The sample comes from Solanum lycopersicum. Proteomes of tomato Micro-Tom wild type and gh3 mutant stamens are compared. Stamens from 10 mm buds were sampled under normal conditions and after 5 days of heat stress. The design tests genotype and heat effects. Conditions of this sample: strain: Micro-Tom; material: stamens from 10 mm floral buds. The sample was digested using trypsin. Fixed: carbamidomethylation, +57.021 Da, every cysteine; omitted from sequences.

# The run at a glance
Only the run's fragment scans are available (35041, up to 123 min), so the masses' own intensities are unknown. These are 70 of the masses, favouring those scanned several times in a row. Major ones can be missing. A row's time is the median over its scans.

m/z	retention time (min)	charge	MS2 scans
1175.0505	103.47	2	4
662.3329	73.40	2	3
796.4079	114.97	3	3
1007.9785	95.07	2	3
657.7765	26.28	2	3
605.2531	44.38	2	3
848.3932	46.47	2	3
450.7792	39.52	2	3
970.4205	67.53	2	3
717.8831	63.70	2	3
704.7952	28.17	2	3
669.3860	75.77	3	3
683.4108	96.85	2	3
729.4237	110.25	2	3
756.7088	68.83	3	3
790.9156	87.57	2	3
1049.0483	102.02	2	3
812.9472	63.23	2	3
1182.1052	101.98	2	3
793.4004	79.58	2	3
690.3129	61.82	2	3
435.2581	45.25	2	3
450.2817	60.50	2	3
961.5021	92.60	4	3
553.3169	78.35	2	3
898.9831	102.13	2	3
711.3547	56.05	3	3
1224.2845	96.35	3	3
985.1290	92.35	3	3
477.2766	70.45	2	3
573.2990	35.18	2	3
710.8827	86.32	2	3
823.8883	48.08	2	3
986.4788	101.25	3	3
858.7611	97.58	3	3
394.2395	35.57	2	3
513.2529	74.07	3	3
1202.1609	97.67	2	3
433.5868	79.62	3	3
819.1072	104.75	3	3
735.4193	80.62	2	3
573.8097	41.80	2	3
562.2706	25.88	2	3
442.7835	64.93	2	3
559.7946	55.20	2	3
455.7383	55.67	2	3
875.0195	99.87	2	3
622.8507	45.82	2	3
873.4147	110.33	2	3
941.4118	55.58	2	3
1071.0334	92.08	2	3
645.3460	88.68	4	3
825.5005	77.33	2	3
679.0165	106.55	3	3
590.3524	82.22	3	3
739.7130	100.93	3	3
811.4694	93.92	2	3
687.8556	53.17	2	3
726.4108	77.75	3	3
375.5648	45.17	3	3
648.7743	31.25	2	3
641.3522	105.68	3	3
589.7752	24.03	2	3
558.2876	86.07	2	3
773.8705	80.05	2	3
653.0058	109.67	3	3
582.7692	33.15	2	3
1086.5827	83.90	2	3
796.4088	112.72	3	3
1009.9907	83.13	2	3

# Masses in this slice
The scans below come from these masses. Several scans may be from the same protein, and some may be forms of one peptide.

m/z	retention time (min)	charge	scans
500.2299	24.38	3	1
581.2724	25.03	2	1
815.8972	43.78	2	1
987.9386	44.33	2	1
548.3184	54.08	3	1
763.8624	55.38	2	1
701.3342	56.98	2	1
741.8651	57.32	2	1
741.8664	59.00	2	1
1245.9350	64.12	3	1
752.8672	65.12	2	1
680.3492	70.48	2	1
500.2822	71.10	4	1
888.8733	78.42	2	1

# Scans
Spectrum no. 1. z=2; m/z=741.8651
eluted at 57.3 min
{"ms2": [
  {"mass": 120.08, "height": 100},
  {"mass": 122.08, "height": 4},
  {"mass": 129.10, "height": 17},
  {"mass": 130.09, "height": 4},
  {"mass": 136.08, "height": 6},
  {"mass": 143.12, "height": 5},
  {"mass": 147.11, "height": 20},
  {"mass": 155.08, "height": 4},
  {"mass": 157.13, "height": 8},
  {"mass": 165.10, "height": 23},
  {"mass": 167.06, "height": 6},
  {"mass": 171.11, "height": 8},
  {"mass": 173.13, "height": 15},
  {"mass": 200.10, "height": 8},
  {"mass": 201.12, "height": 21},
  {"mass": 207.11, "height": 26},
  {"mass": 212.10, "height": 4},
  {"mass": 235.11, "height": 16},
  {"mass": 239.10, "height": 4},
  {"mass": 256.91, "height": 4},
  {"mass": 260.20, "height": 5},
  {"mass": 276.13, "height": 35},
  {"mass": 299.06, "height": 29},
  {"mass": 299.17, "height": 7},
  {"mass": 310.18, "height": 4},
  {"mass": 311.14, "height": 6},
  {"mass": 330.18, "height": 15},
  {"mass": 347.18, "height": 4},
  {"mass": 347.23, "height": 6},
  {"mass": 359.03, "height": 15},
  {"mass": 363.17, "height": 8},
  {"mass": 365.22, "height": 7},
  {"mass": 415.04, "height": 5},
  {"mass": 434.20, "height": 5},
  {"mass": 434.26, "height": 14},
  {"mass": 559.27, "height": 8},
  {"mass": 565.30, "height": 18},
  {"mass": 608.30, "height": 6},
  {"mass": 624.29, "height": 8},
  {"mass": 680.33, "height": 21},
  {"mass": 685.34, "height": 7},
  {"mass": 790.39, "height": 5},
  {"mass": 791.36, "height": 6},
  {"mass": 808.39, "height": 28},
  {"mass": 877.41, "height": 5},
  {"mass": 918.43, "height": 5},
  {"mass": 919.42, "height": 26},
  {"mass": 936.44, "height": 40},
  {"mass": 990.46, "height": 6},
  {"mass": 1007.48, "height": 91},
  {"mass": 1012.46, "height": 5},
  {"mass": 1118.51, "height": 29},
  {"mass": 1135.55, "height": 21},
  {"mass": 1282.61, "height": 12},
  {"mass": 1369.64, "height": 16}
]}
Interpreted peaks:
120.08 → imm. F
129.10 → y1-H2O
130.09 → y1-NH3
147.11 → y1
173.13 → a2
200.10 → internal QA
201.12 → b2
207.11 → internal SF-CO
235.11 → internal SF
260.20 → y2
276.13 → internal FQ
330.18 → b3-H2O
347.23 → y3
363.17 → internal SFQ
434.20 → internal SFQA
434.26 → y4
559.27 → y10-H2O(2+)
565.30 → y5
680.33 → y6
790.39 → y7-H2O
791.36 → y7-NH3
808.39 → y7
918.43 → b8
919.42 → y8-NH3
936.44 → y8
990.46 → y9-NH3
1007.48 → y9
1118.51 → b10-H2O
1135.55 → y10
1282.61 → y11
1369.64 → y12
Best hit: ISFQAQQDMSSIK
Probability correct: 0.65
Not ruled out: ISFQAQQDMSSLK, 0.30
Protein: Arf-GAP domain-containing protein (LOC101244022, A0A3Q7HRB7)

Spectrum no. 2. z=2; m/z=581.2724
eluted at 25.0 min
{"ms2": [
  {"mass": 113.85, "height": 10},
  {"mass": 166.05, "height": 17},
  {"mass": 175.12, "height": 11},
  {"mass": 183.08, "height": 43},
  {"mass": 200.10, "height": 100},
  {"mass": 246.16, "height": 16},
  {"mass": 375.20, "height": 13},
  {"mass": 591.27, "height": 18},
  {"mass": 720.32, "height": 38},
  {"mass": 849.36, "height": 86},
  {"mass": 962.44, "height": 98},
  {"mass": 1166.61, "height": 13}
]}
Interpreted peaks:
175.12 → y1
183.08 → b2-NH3
200.10 → b2
246.16 → y2
375.20 → y3
591.27 → y5
720.32 → y6
849.36 → y7
962.44 → y8
Best hit: AQIEETDEAR
Probability correct: 0.99
Not ruled out: -
Protein: Arf-GAP domain-containing protein (LOC101244022, A0A3Q7HRB7)

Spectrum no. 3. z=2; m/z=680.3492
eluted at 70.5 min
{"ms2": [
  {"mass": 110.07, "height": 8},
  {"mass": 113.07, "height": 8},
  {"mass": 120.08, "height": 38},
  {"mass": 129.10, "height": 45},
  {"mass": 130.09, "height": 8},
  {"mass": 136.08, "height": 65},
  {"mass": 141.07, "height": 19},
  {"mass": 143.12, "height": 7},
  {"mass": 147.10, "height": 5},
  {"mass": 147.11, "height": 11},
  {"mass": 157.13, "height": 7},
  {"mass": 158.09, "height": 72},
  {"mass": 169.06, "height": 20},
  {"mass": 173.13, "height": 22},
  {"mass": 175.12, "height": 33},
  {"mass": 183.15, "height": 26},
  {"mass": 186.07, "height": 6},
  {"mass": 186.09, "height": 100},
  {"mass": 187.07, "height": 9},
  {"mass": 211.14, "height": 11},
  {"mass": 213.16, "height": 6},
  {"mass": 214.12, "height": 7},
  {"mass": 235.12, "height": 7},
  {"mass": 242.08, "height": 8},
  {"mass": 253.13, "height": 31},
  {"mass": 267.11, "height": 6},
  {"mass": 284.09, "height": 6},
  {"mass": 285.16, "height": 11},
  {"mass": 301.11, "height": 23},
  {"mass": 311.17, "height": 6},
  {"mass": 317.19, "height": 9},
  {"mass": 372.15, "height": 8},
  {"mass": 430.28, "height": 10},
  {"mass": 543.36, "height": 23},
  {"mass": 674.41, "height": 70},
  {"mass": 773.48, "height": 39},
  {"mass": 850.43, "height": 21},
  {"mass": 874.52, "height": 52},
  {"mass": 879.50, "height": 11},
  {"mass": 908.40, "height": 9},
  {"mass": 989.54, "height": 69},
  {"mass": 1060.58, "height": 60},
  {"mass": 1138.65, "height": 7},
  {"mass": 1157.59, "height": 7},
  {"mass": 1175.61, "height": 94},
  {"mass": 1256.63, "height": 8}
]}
Interpreted peaks: nothing assigned
Best hit: not identified

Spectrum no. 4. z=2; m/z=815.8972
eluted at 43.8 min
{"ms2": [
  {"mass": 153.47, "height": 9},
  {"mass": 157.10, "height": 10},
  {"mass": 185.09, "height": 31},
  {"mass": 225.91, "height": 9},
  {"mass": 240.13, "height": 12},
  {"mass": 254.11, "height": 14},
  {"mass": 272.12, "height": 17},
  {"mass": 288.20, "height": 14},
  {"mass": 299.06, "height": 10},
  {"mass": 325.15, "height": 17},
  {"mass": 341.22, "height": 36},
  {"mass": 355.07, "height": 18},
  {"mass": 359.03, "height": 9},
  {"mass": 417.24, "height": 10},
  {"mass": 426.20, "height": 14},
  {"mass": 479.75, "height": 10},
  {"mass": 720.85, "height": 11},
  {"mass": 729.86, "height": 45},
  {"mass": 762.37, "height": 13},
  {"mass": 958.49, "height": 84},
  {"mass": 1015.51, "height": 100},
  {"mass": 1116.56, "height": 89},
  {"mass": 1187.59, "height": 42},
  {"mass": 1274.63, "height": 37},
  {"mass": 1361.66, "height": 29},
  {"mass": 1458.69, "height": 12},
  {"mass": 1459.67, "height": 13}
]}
Interpreted peaks:
157.10 → internal PS-CO
185.09 → internal PS
254.11 → internal PSS-H2O
272.12 → internal PSS
288.20 → y2
417.24 → y3
426.20 → b5-H2O
479.75 → y8(2+)
720.85 → y14-H2O(2+)
729.86 → y14(2+)
762.37 → y6
958.49 → y8
1015.51 → y9
1116.56 → y10
1187.59 → y11
1274.63 → y12
1361.66 → y13
Best hit: TAPSSATGPVTEDEIR
Probability correct: 0.99
Not ruled out: -
Protein: Transcription initiation factor IIF subunit alpha (LOC101254156, A0A3Q7JJK5)

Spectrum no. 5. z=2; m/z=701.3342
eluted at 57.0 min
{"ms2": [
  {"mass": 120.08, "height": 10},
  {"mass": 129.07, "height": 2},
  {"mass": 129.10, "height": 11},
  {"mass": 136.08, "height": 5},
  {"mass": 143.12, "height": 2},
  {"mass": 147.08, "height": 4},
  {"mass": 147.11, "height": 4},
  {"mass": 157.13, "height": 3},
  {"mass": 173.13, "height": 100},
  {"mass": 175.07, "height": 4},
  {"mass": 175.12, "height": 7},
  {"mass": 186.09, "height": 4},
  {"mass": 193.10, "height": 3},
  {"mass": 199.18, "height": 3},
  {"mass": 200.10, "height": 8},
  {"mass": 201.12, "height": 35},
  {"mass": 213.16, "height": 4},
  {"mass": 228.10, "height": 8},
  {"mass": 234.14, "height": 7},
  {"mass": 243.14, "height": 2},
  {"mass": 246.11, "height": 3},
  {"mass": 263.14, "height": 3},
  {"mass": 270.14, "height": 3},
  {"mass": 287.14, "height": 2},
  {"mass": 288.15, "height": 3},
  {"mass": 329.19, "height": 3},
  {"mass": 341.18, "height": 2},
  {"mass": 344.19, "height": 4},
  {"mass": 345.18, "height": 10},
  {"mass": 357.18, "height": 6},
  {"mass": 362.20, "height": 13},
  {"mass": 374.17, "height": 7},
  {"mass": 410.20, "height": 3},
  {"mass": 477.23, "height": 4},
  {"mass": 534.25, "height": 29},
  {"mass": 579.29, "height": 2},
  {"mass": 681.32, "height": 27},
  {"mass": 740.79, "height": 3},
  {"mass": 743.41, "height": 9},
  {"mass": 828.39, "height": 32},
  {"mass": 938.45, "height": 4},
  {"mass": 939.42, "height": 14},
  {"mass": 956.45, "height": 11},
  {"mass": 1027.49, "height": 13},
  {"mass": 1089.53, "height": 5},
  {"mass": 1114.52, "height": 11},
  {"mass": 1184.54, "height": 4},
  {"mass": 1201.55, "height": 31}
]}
Interpreted peaks:
120.08 → imm. F
129.10 → y1-H2O
147.08 → internal SS-CO
147.11 → y1
173.13 → a2
175.07 → internal SS
200.10 → internal AQ
201.12 → b2
228.10 → internal SSA-H2O
234.14 → y2
246.11 → internal SSA
270.14 → b3-H2O
287.14 → internal SAQ
288.15 → b3
344.19 → y3-H2O
345.18 → y3-NH3
357.18 → b4-H2O
362.20 → y3
374.17 → internal SSAQ
477.23 → y4
534.25 → y5
681.32 → y6
828.39 → y7
938.45 → y8-H2O
939.42 → y8-NH3
956.45 → y8
1027.49 → y9
1114.52 → y10
1201.55 → y11
Best hit: SISSAQFFGDQSK
Probability correct: 0.99
Not ruled out: -
Protein: Arf-GAP domain-containing protein (LOC101244022, A0A3Q7HRB7)

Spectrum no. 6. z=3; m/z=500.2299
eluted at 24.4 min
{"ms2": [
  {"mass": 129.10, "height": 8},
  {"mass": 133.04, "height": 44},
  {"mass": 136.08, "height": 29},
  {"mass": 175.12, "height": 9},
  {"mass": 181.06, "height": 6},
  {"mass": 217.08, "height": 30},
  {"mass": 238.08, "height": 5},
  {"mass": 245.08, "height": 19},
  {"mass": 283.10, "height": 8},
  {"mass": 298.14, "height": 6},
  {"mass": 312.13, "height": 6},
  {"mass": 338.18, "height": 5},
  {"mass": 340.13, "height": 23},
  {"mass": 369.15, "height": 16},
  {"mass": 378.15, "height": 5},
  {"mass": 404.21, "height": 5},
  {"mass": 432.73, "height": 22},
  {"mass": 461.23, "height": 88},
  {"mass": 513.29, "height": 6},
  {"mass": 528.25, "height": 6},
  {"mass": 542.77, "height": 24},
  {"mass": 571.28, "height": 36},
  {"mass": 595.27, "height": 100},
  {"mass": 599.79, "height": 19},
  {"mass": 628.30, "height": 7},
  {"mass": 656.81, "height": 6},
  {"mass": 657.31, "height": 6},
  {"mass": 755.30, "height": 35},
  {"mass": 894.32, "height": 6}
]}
Interpreted peaks: nothing assigned
Best hit: no confident match

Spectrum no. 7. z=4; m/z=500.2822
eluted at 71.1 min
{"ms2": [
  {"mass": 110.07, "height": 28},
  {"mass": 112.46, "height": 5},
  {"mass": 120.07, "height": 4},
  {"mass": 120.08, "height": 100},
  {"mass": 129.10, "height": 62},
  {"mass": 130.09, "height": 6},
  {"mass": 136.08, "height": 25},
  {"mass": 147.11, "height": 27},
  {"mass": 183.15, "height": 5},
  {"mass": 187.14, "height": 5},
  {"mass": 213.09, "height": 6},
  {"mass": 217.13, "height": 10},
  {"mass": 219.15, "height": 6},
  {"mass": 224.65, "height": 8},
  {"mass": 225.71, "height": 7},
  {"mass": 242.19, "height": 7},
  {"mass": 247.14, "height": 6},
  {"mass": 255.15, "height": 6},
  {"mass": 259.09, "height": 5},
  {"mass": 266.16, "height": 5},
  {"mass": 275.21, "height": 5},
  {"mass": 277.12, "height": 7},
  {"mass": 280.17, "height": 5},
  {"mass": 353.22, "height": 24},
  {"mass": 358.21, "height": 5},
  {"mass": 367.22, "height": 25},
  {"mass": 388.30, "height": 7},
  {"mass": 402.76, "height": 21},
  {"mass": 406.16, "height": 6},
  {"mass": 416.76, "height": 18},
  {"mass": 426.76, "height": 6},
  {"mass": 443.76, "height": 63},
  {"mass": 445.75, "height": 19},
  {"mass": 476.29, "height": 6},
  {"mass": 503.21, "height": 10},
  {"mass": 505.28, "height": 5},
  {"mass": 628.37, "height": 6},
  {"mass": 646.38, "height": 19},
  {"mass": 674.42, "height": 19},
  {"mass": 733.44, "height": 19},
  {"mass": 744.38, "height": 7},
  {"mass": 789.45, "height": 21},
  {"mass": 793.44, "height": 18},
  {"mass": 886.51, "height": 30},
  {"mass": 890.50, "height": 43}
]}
Interpreted peaks: nothing assigned
Best hit: no reliable match

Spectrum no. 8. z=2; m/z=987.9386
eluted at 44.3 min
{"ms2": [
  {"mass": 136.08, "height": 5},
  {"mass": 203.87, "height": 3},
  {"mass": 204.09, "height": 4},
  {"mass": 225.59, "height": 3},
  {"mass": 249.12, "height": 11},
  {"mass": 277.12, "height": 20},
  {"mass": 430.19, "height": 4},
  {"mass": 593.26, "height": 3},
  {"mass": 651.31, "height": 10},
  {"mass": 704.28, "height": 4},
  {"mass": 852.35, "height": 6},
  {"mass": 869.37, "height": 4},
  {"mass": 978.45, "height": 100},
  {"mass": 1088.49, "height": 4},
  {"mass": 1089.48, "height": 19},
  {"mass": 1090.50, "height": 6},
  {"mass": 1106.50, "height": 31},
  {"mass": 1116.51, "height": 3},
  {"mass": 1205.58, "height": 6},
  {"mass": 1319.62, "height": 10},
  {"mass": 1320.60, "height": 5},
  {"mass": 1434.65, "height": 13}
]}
Interpreted peaks:
136.08 → imm. Y
249.12 → a2
277.12 → b2
430.19 → internal TDNV
651.31 → y7
852.35 → b7-NH3
869.37 → b7
978.45 → y10
1088.49 → y11-H2O
1089.48 → y11-NH3
1106.50 → y11
1205.58 → y12
1319.62 → y13
1434.65 → y14
Best hit: FEYTDNVQPTETSSGGSR
Probability correct: 0.90
Not ruled out: -
Protein: Arf-GAP domain-containing protein (LOC101244022, A0A3Q7HRB7)

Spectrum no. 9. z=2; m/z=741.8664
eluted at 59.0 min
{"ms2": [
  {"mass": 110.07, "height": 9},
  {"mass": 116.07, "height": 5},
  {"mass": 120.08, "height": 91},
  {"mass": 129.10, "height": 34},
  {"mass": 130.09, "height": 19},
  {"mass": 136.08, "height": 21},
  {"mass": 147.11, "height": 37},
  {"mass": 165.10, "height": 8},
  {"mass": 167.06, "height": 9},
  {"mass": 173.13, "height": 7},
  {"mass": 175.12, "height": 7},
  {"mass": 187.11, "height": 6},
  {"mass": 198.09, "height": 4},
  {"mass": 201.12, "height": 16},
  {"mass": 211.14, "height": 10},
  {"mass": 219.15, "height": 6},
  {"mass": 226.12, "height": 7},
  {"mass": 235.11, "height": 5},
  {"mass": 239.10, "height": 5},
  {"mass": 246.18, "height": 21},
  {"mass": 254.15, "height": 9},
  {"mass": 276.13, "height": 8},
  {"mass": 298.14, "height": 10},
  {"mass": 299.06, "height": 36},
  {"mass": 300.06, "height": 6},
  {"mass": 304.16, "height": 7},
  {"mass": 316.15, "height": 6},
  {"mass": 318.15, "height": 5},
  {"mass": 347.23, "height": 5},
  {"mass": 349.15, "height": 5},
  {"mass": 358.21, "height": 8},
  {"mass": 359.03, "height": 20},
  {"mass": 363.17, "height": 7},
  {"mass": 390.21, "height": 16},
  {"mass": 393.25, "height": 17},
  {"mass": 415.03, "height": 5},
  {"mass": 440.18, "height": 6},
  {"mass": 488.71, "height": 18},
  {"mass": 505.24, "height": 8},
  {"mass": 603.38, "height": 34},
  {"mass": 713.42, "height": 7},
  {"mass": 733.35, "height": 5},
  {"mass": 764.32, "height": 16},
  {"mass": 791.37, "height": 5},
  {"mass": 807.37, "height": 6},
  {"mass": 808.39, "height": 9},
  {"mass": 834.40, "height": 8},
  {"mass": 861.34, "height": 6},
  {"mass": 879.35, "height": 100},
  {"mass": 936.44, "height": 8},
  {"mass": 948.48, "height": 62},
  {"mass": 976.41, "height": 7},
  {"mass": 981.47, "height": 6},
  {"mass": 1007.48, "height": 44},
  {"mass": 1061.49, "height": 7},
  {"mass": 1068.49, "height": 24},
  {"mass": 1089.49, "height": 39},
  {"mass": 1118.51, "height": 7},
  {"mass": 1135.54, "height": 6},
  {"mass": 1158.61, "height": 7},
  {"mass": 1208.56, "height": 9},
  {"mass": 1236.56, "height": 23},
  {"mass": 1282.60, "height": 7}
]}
Interpreted peaks:
120.08 → imm. F
129.10 → y1-H2O
130.09 → y1-NH3
147.11 → y1
173.13 → a2
201.12 → b2
347.23 → y3
363.17 → internal SFQ
733.35 → parent-NH3(2+)
791.37 → y7-NH3
808.39 → y7
936.44 → y8
1007.48 → y9
1118.51 → b10-H2O
1135.54 → y10
1282.60 → y11
Best hit: ISFQAQQDMSSIK
Probability correct: 0.65
Not ruled out: ISFQAQQDMSSLK, 0.30
Protein: Arf-GAP domain-containing protein (LOC101244022, A0A3Q7HRB7)
Likely co-fragmented peptide: RFESEDDPLFVK/2 at m/z 741.37, with y2 246.18, y3 393.25, y5 603.38, b6 764.32, b7 879.35, b9 1089.49, b10 1236.56

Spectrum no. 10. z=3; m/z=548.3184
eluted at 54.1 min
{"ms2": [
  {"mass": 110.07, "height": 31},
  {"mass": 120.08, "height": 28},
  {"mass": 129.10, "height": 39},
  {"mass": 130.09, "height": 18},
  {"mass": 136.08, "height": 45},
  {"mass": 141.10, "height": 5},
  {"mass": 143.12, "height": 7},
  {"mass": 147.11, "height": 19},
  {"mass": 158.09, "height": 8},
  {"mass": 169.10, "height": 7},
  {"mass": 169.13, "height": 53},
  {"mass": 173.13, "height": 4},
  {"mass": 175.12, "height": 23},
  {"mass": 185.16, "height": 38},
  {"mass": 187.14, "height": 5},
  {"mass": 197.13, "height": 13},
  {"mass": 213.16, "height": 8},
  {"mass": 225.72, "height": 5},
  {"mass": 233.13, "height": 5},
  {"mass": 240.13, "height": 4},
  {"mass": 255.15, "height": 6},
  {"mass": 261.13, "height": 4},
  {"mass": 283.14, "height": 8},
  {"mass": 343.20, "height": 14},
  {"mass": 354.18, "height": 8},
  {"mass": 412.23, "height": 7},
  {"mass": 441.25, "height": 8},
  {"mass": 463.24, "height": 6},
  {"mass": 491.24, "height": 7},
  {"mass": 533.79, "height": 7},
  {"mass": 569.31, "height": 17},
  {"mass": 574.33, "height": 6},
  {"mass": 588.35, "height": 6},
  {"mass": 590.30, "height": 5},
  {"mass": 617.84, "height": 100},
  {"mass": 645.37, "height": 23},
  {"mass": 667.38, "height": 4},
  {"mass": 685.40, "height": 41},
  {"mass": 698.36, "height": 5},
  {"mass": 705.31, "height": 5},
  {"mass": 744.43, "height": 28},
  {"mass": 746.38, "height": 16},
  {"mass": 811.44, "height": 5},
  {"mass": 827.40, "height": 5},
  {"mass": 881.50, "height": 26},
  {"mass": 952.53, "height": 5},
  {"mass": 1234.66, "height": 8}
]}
Interpreted peaks:
110.07 → imm. H
141.10 → internal PA-CO
158.09 → y1-NH3
169.10 → internal PA
169.13 → internal PV-CO
175.12 → y1
185.16 → a2
197.13 → internal PV
213.16 → b2
283.14 → internal PAN
354.18 → internal PANA
441.25 → y7(2+)
533.79 → y9(2+)
569.31 → y10(2+)
590.30 → internal PANAHV
617.84 → y11(2+)
645.37 → y5
667.38 → y12(2+)
744.43 → y6
881.50 → y7
952.53 → y8
1234.66 → y11
Best hit: VLPVPANAHVTIQQR
Probability correct: 0.99
Not ruled out: -
Protein: Endoglucanase (Cel8, Q9ZSP9)

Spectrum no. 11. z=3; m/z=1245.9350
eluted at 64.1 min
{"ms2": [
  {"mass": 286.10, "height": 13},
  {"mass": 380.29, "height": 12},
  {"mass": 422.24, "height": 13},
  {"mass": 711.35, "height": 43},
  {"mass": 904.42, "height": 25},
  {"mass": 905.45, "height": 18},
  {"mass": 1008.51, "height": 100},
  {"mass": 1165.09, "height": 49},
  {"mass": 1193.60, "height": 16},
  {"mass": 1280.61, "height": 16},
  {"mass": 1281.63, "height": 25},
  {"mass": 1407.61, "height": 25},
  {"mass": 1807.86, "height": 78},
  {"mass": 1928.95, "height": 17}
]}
Interpreted peaks:
286.10 → b3-H2O
422.24 → internal PPVQ
711.35 → y7
904.42 → y19(2+)
1008.51 → y10
1193.60 → y12
1280.61 → y13
1407.61 → b12
1807.86 → y19
Best hit: SSESLYEQKPEEPPVQVPSSNAASNAPTVGSSFASR isolated at M+1
Probability correct: 0.60
Not ruled out: -
Protein: Arf-GAP domain-containing protein (LOC101244022, A0A3Q7HRB7), if the peptide is right

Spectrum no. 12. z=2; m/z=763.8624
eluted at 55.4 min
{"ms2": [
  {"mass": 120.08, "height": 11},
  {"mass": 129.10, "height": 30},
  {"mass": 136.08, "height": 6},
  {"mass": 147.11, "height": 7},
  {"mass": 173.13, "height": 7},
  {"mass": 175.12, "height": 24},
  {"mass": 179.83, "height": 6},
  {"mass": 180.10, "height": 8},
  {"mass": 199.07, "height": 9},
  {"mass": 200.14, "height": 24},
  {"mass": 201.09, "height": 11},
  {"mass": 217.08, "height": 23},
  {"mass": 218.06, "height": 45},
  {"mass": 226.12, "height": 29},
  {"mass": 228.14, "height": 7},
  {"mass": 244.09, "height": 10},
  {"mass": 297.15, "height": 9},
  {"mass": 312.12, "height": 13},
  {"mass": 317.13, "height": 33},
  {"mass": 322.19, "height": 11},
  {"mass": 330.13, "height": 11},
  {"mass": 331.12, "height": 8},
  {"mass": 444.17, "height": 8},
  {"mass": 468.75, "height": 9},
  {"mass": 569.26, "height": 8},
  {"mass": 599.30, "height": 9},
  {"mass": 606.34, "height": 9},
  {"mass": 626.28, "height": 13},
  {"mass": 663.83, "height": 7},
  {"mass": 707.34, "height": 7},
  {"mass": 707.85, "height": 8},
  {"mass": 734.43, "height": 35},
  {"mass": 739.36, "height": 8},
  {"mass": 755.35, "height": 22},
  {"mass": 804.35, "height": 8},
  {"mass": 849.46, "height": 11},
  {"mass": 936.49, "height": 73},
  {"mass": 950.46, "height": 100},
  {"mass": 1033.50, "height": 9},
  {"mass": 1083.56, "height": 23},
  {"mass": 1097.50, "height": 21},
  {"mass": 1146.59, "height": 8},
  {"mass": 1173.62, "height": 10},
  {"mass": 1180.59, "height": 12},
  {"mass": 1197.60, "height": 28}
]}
Interpreted peaks:
120.08 → imm. F
175.12 → y1
199.07 → internal SE-H2O
201.09 → b2
217.08 → internal SE
244.09 → internal EN
312.12 → b3-H2O
322.19 → y2
330.13 → b3
331.12 → internal SEN
444.17 → b4
468.75 → y8(2+)
599.30 → y10(2+)
606.34 → y5
663.83 → y11(2+)
707.34 → y12(2+)
707.85 → y12(2+) M+1
734.43 → y6
755.35 → parent-NH3(2+)
849.46 → y7
936.49 → y8
1083.56 → y9
1180.59 → y10-NH3
1197.60 → y10
Best hit: (+42.01)-ASENFSDKNAVFR
Probability correct: 0.99
Not ruled out: -
Protein: Arf-GAP domain-containing protein (LOC101244022, A0A3Q7HRB7)

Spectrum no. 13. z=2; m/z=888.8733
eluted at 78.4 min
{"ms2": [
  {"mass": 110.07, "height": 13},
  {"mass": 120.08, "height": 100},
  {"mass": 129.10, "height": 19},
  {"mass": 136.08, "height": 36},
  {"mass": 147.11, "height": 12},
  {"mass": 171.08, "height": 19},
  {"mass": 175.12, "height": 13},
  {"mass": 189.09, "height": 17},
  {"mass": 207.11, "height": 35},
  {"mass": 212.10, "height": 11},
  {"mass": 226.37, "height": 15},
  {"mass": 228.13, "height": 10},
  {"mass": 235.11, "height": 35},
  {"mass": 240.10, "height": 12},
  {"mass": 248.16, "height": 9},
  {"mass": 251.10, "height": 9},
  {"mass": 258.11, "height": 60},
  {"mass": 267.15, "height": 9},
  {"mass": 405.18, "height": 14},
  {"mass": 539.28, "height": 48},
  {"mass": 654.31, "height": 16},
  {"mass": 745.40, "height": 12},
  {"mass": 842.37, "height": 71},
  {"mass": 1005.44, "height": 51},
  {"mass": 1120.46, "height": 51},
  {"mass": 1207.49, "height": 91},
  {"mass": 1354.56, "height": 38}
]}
Interpreted peaks:
120.08 → imm. F
129.10 → y1-H2O
136.08 → imm. Y
147.11 → y1
171.08 → b2-H2O
189.09 → b2
207.11 → internal SF-CO
235.11 → internal SF
248.16 → y2
258.11 → b3-H2O
405.18 → b4-H2O
539.28 → y5
654.31 → y6
842.37 → y8
1005.44 → y9
1120.46 → y10
1207.49 → y11
1354.56 → y12
Best hit: STSFFSDYGMDSGFTK
Probability correct: 0.99
Not ruled out: -
Protein: Arf-GAP domain-containing protein (LOC101244022, A0A3Q7HRB7)

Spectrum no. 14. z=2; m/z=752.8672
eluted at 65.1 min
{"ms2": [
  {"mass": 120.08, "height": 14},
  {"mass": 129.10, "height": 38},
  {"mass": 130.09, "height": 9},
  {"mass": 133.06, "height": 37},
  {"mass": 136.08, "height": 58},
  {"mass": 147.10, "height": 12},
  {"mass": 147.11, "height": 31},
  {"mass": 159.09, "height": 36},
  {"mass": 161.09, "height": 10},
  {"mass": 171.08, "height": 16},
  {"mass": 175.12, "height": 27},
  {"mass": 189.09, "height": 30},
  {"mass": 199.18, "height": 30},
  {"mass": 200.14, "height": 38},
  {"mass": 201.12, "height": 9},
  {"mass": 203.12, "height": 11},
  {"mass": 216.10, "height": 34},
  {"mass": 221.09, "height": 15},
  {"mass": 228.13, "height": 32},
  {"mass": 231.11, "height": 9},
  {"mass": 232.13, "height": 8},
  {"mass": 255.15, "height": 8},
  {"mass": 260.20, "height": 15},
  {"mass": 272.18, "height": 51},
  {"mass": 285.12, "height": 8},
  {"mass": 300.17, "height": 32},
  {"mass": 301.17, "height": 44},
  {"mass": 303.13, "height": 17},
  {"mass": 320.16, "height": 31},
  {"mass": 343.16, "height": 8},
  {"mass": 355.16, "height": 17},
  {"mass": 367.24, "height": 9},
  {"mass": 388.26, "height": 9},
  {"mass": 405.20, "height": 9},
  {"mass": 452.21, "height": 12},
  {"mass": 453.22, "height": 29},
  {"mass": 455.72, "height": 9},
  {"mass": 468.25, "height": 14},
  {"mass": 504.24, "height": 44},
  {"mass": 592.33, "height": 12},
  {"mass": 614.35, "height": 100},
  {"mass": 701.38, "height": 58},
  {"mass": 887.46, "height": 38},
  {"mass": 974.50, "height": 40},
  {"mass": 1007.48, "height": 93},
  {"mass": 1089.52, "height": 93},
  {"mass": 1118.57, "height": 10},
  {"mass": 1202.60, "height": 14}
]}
Interpreted peaks:
129.10 → y1-H2O
130.09 → y1-NH3
147.11 → y1
159.09 → imm. W
161.09 → a2
171.08 → b2-H2O
189.09 → b2
260.20 → y2
285.12 → b3-H2O
303.13 → b3
343.16 → internal NLD
355.16 → internal PEQ
388.26 → y3
614.35 → y5
701.38 → y6
887.46 → y7
974.50 → y8
1089.52 → y9
1202.60 → y10
Best hit: STNLDSWSPEQLK
Probability correct: 0.99
Not ruled out: -
Protein: Arf-GAP domain-containing protein (LOC101244022, A0A3Q7HRB7)

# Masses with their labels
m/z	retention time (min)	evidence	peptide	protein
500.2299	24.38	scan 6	not assigned	-
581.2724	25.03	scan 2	AQIEETDEAR	Arf-GAP domain-containing protein (A0A3Q7HRB7)
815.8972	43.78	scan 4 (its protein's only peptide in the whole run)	TAPSSATGPVTEDEIR	Transcription initiation factor IIF subunit alpha (A0A3Q7JJK5) (rests on one peptide)
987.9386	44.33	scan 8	FEYTDNVQPTETSSGGSR	Arf-GAP domain-containing protein (A0A3Q7HRB7)
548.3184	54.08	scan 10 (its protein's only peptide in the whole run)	VLPVPANAHVTIQQR	Cel8 (rests on one peptide)
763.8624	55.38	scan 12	(+42.01)-ASENFSDKNAVFR	Arf-GAP domain-containing protein (A0A3Q7HRB7)
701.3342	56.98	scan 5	SISSAQFFGDQSK	Arf-GAP domain-containing protein (A0A3Q7HRB7)
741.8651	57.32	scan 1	ISFQAQQDMSSIK (I or L uncertain)	Arf-GAP domain-containing protein (A0A3Q7HRB7)
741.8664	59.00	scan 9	ISFQAQQDMSSIK (I or L uncertain)	Arf-GAP domain-containing protein (A0A3Q7HRB7)
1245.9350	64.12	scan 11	SSESLYEQKPEEPPVQVPSSNAASNAPTVGSSFASR isolated at M+1 (uncertain)	Arf-GAP domain-containing protein (A0A3Q7HRB7), if the peptide is right
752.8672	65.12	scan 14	STNLDSWSPEQLK	Arf-GAP domain-containing protein (A0A3Q7HRB7)
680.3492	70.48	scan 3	not assigned	-
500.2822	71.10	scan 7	not assigned	-
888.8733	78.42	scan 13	STSFFSDYGMDSGFTK	Arf-GAP domain-containing protein (A0A3Q7HRB7)

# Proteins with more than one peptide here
- Scans 1, 2, 5, 8, 9, 12, 13 and 14: 7 peptides of Arf-GAP domain-containing protein (LOC101244022, A0A3Q7HRB7). These scans cover residues 2-14, 64-76, 251-268, 278-293, 302-311, 319-331 and 374-386 of its 412 residues. Scan 11 may belong here too.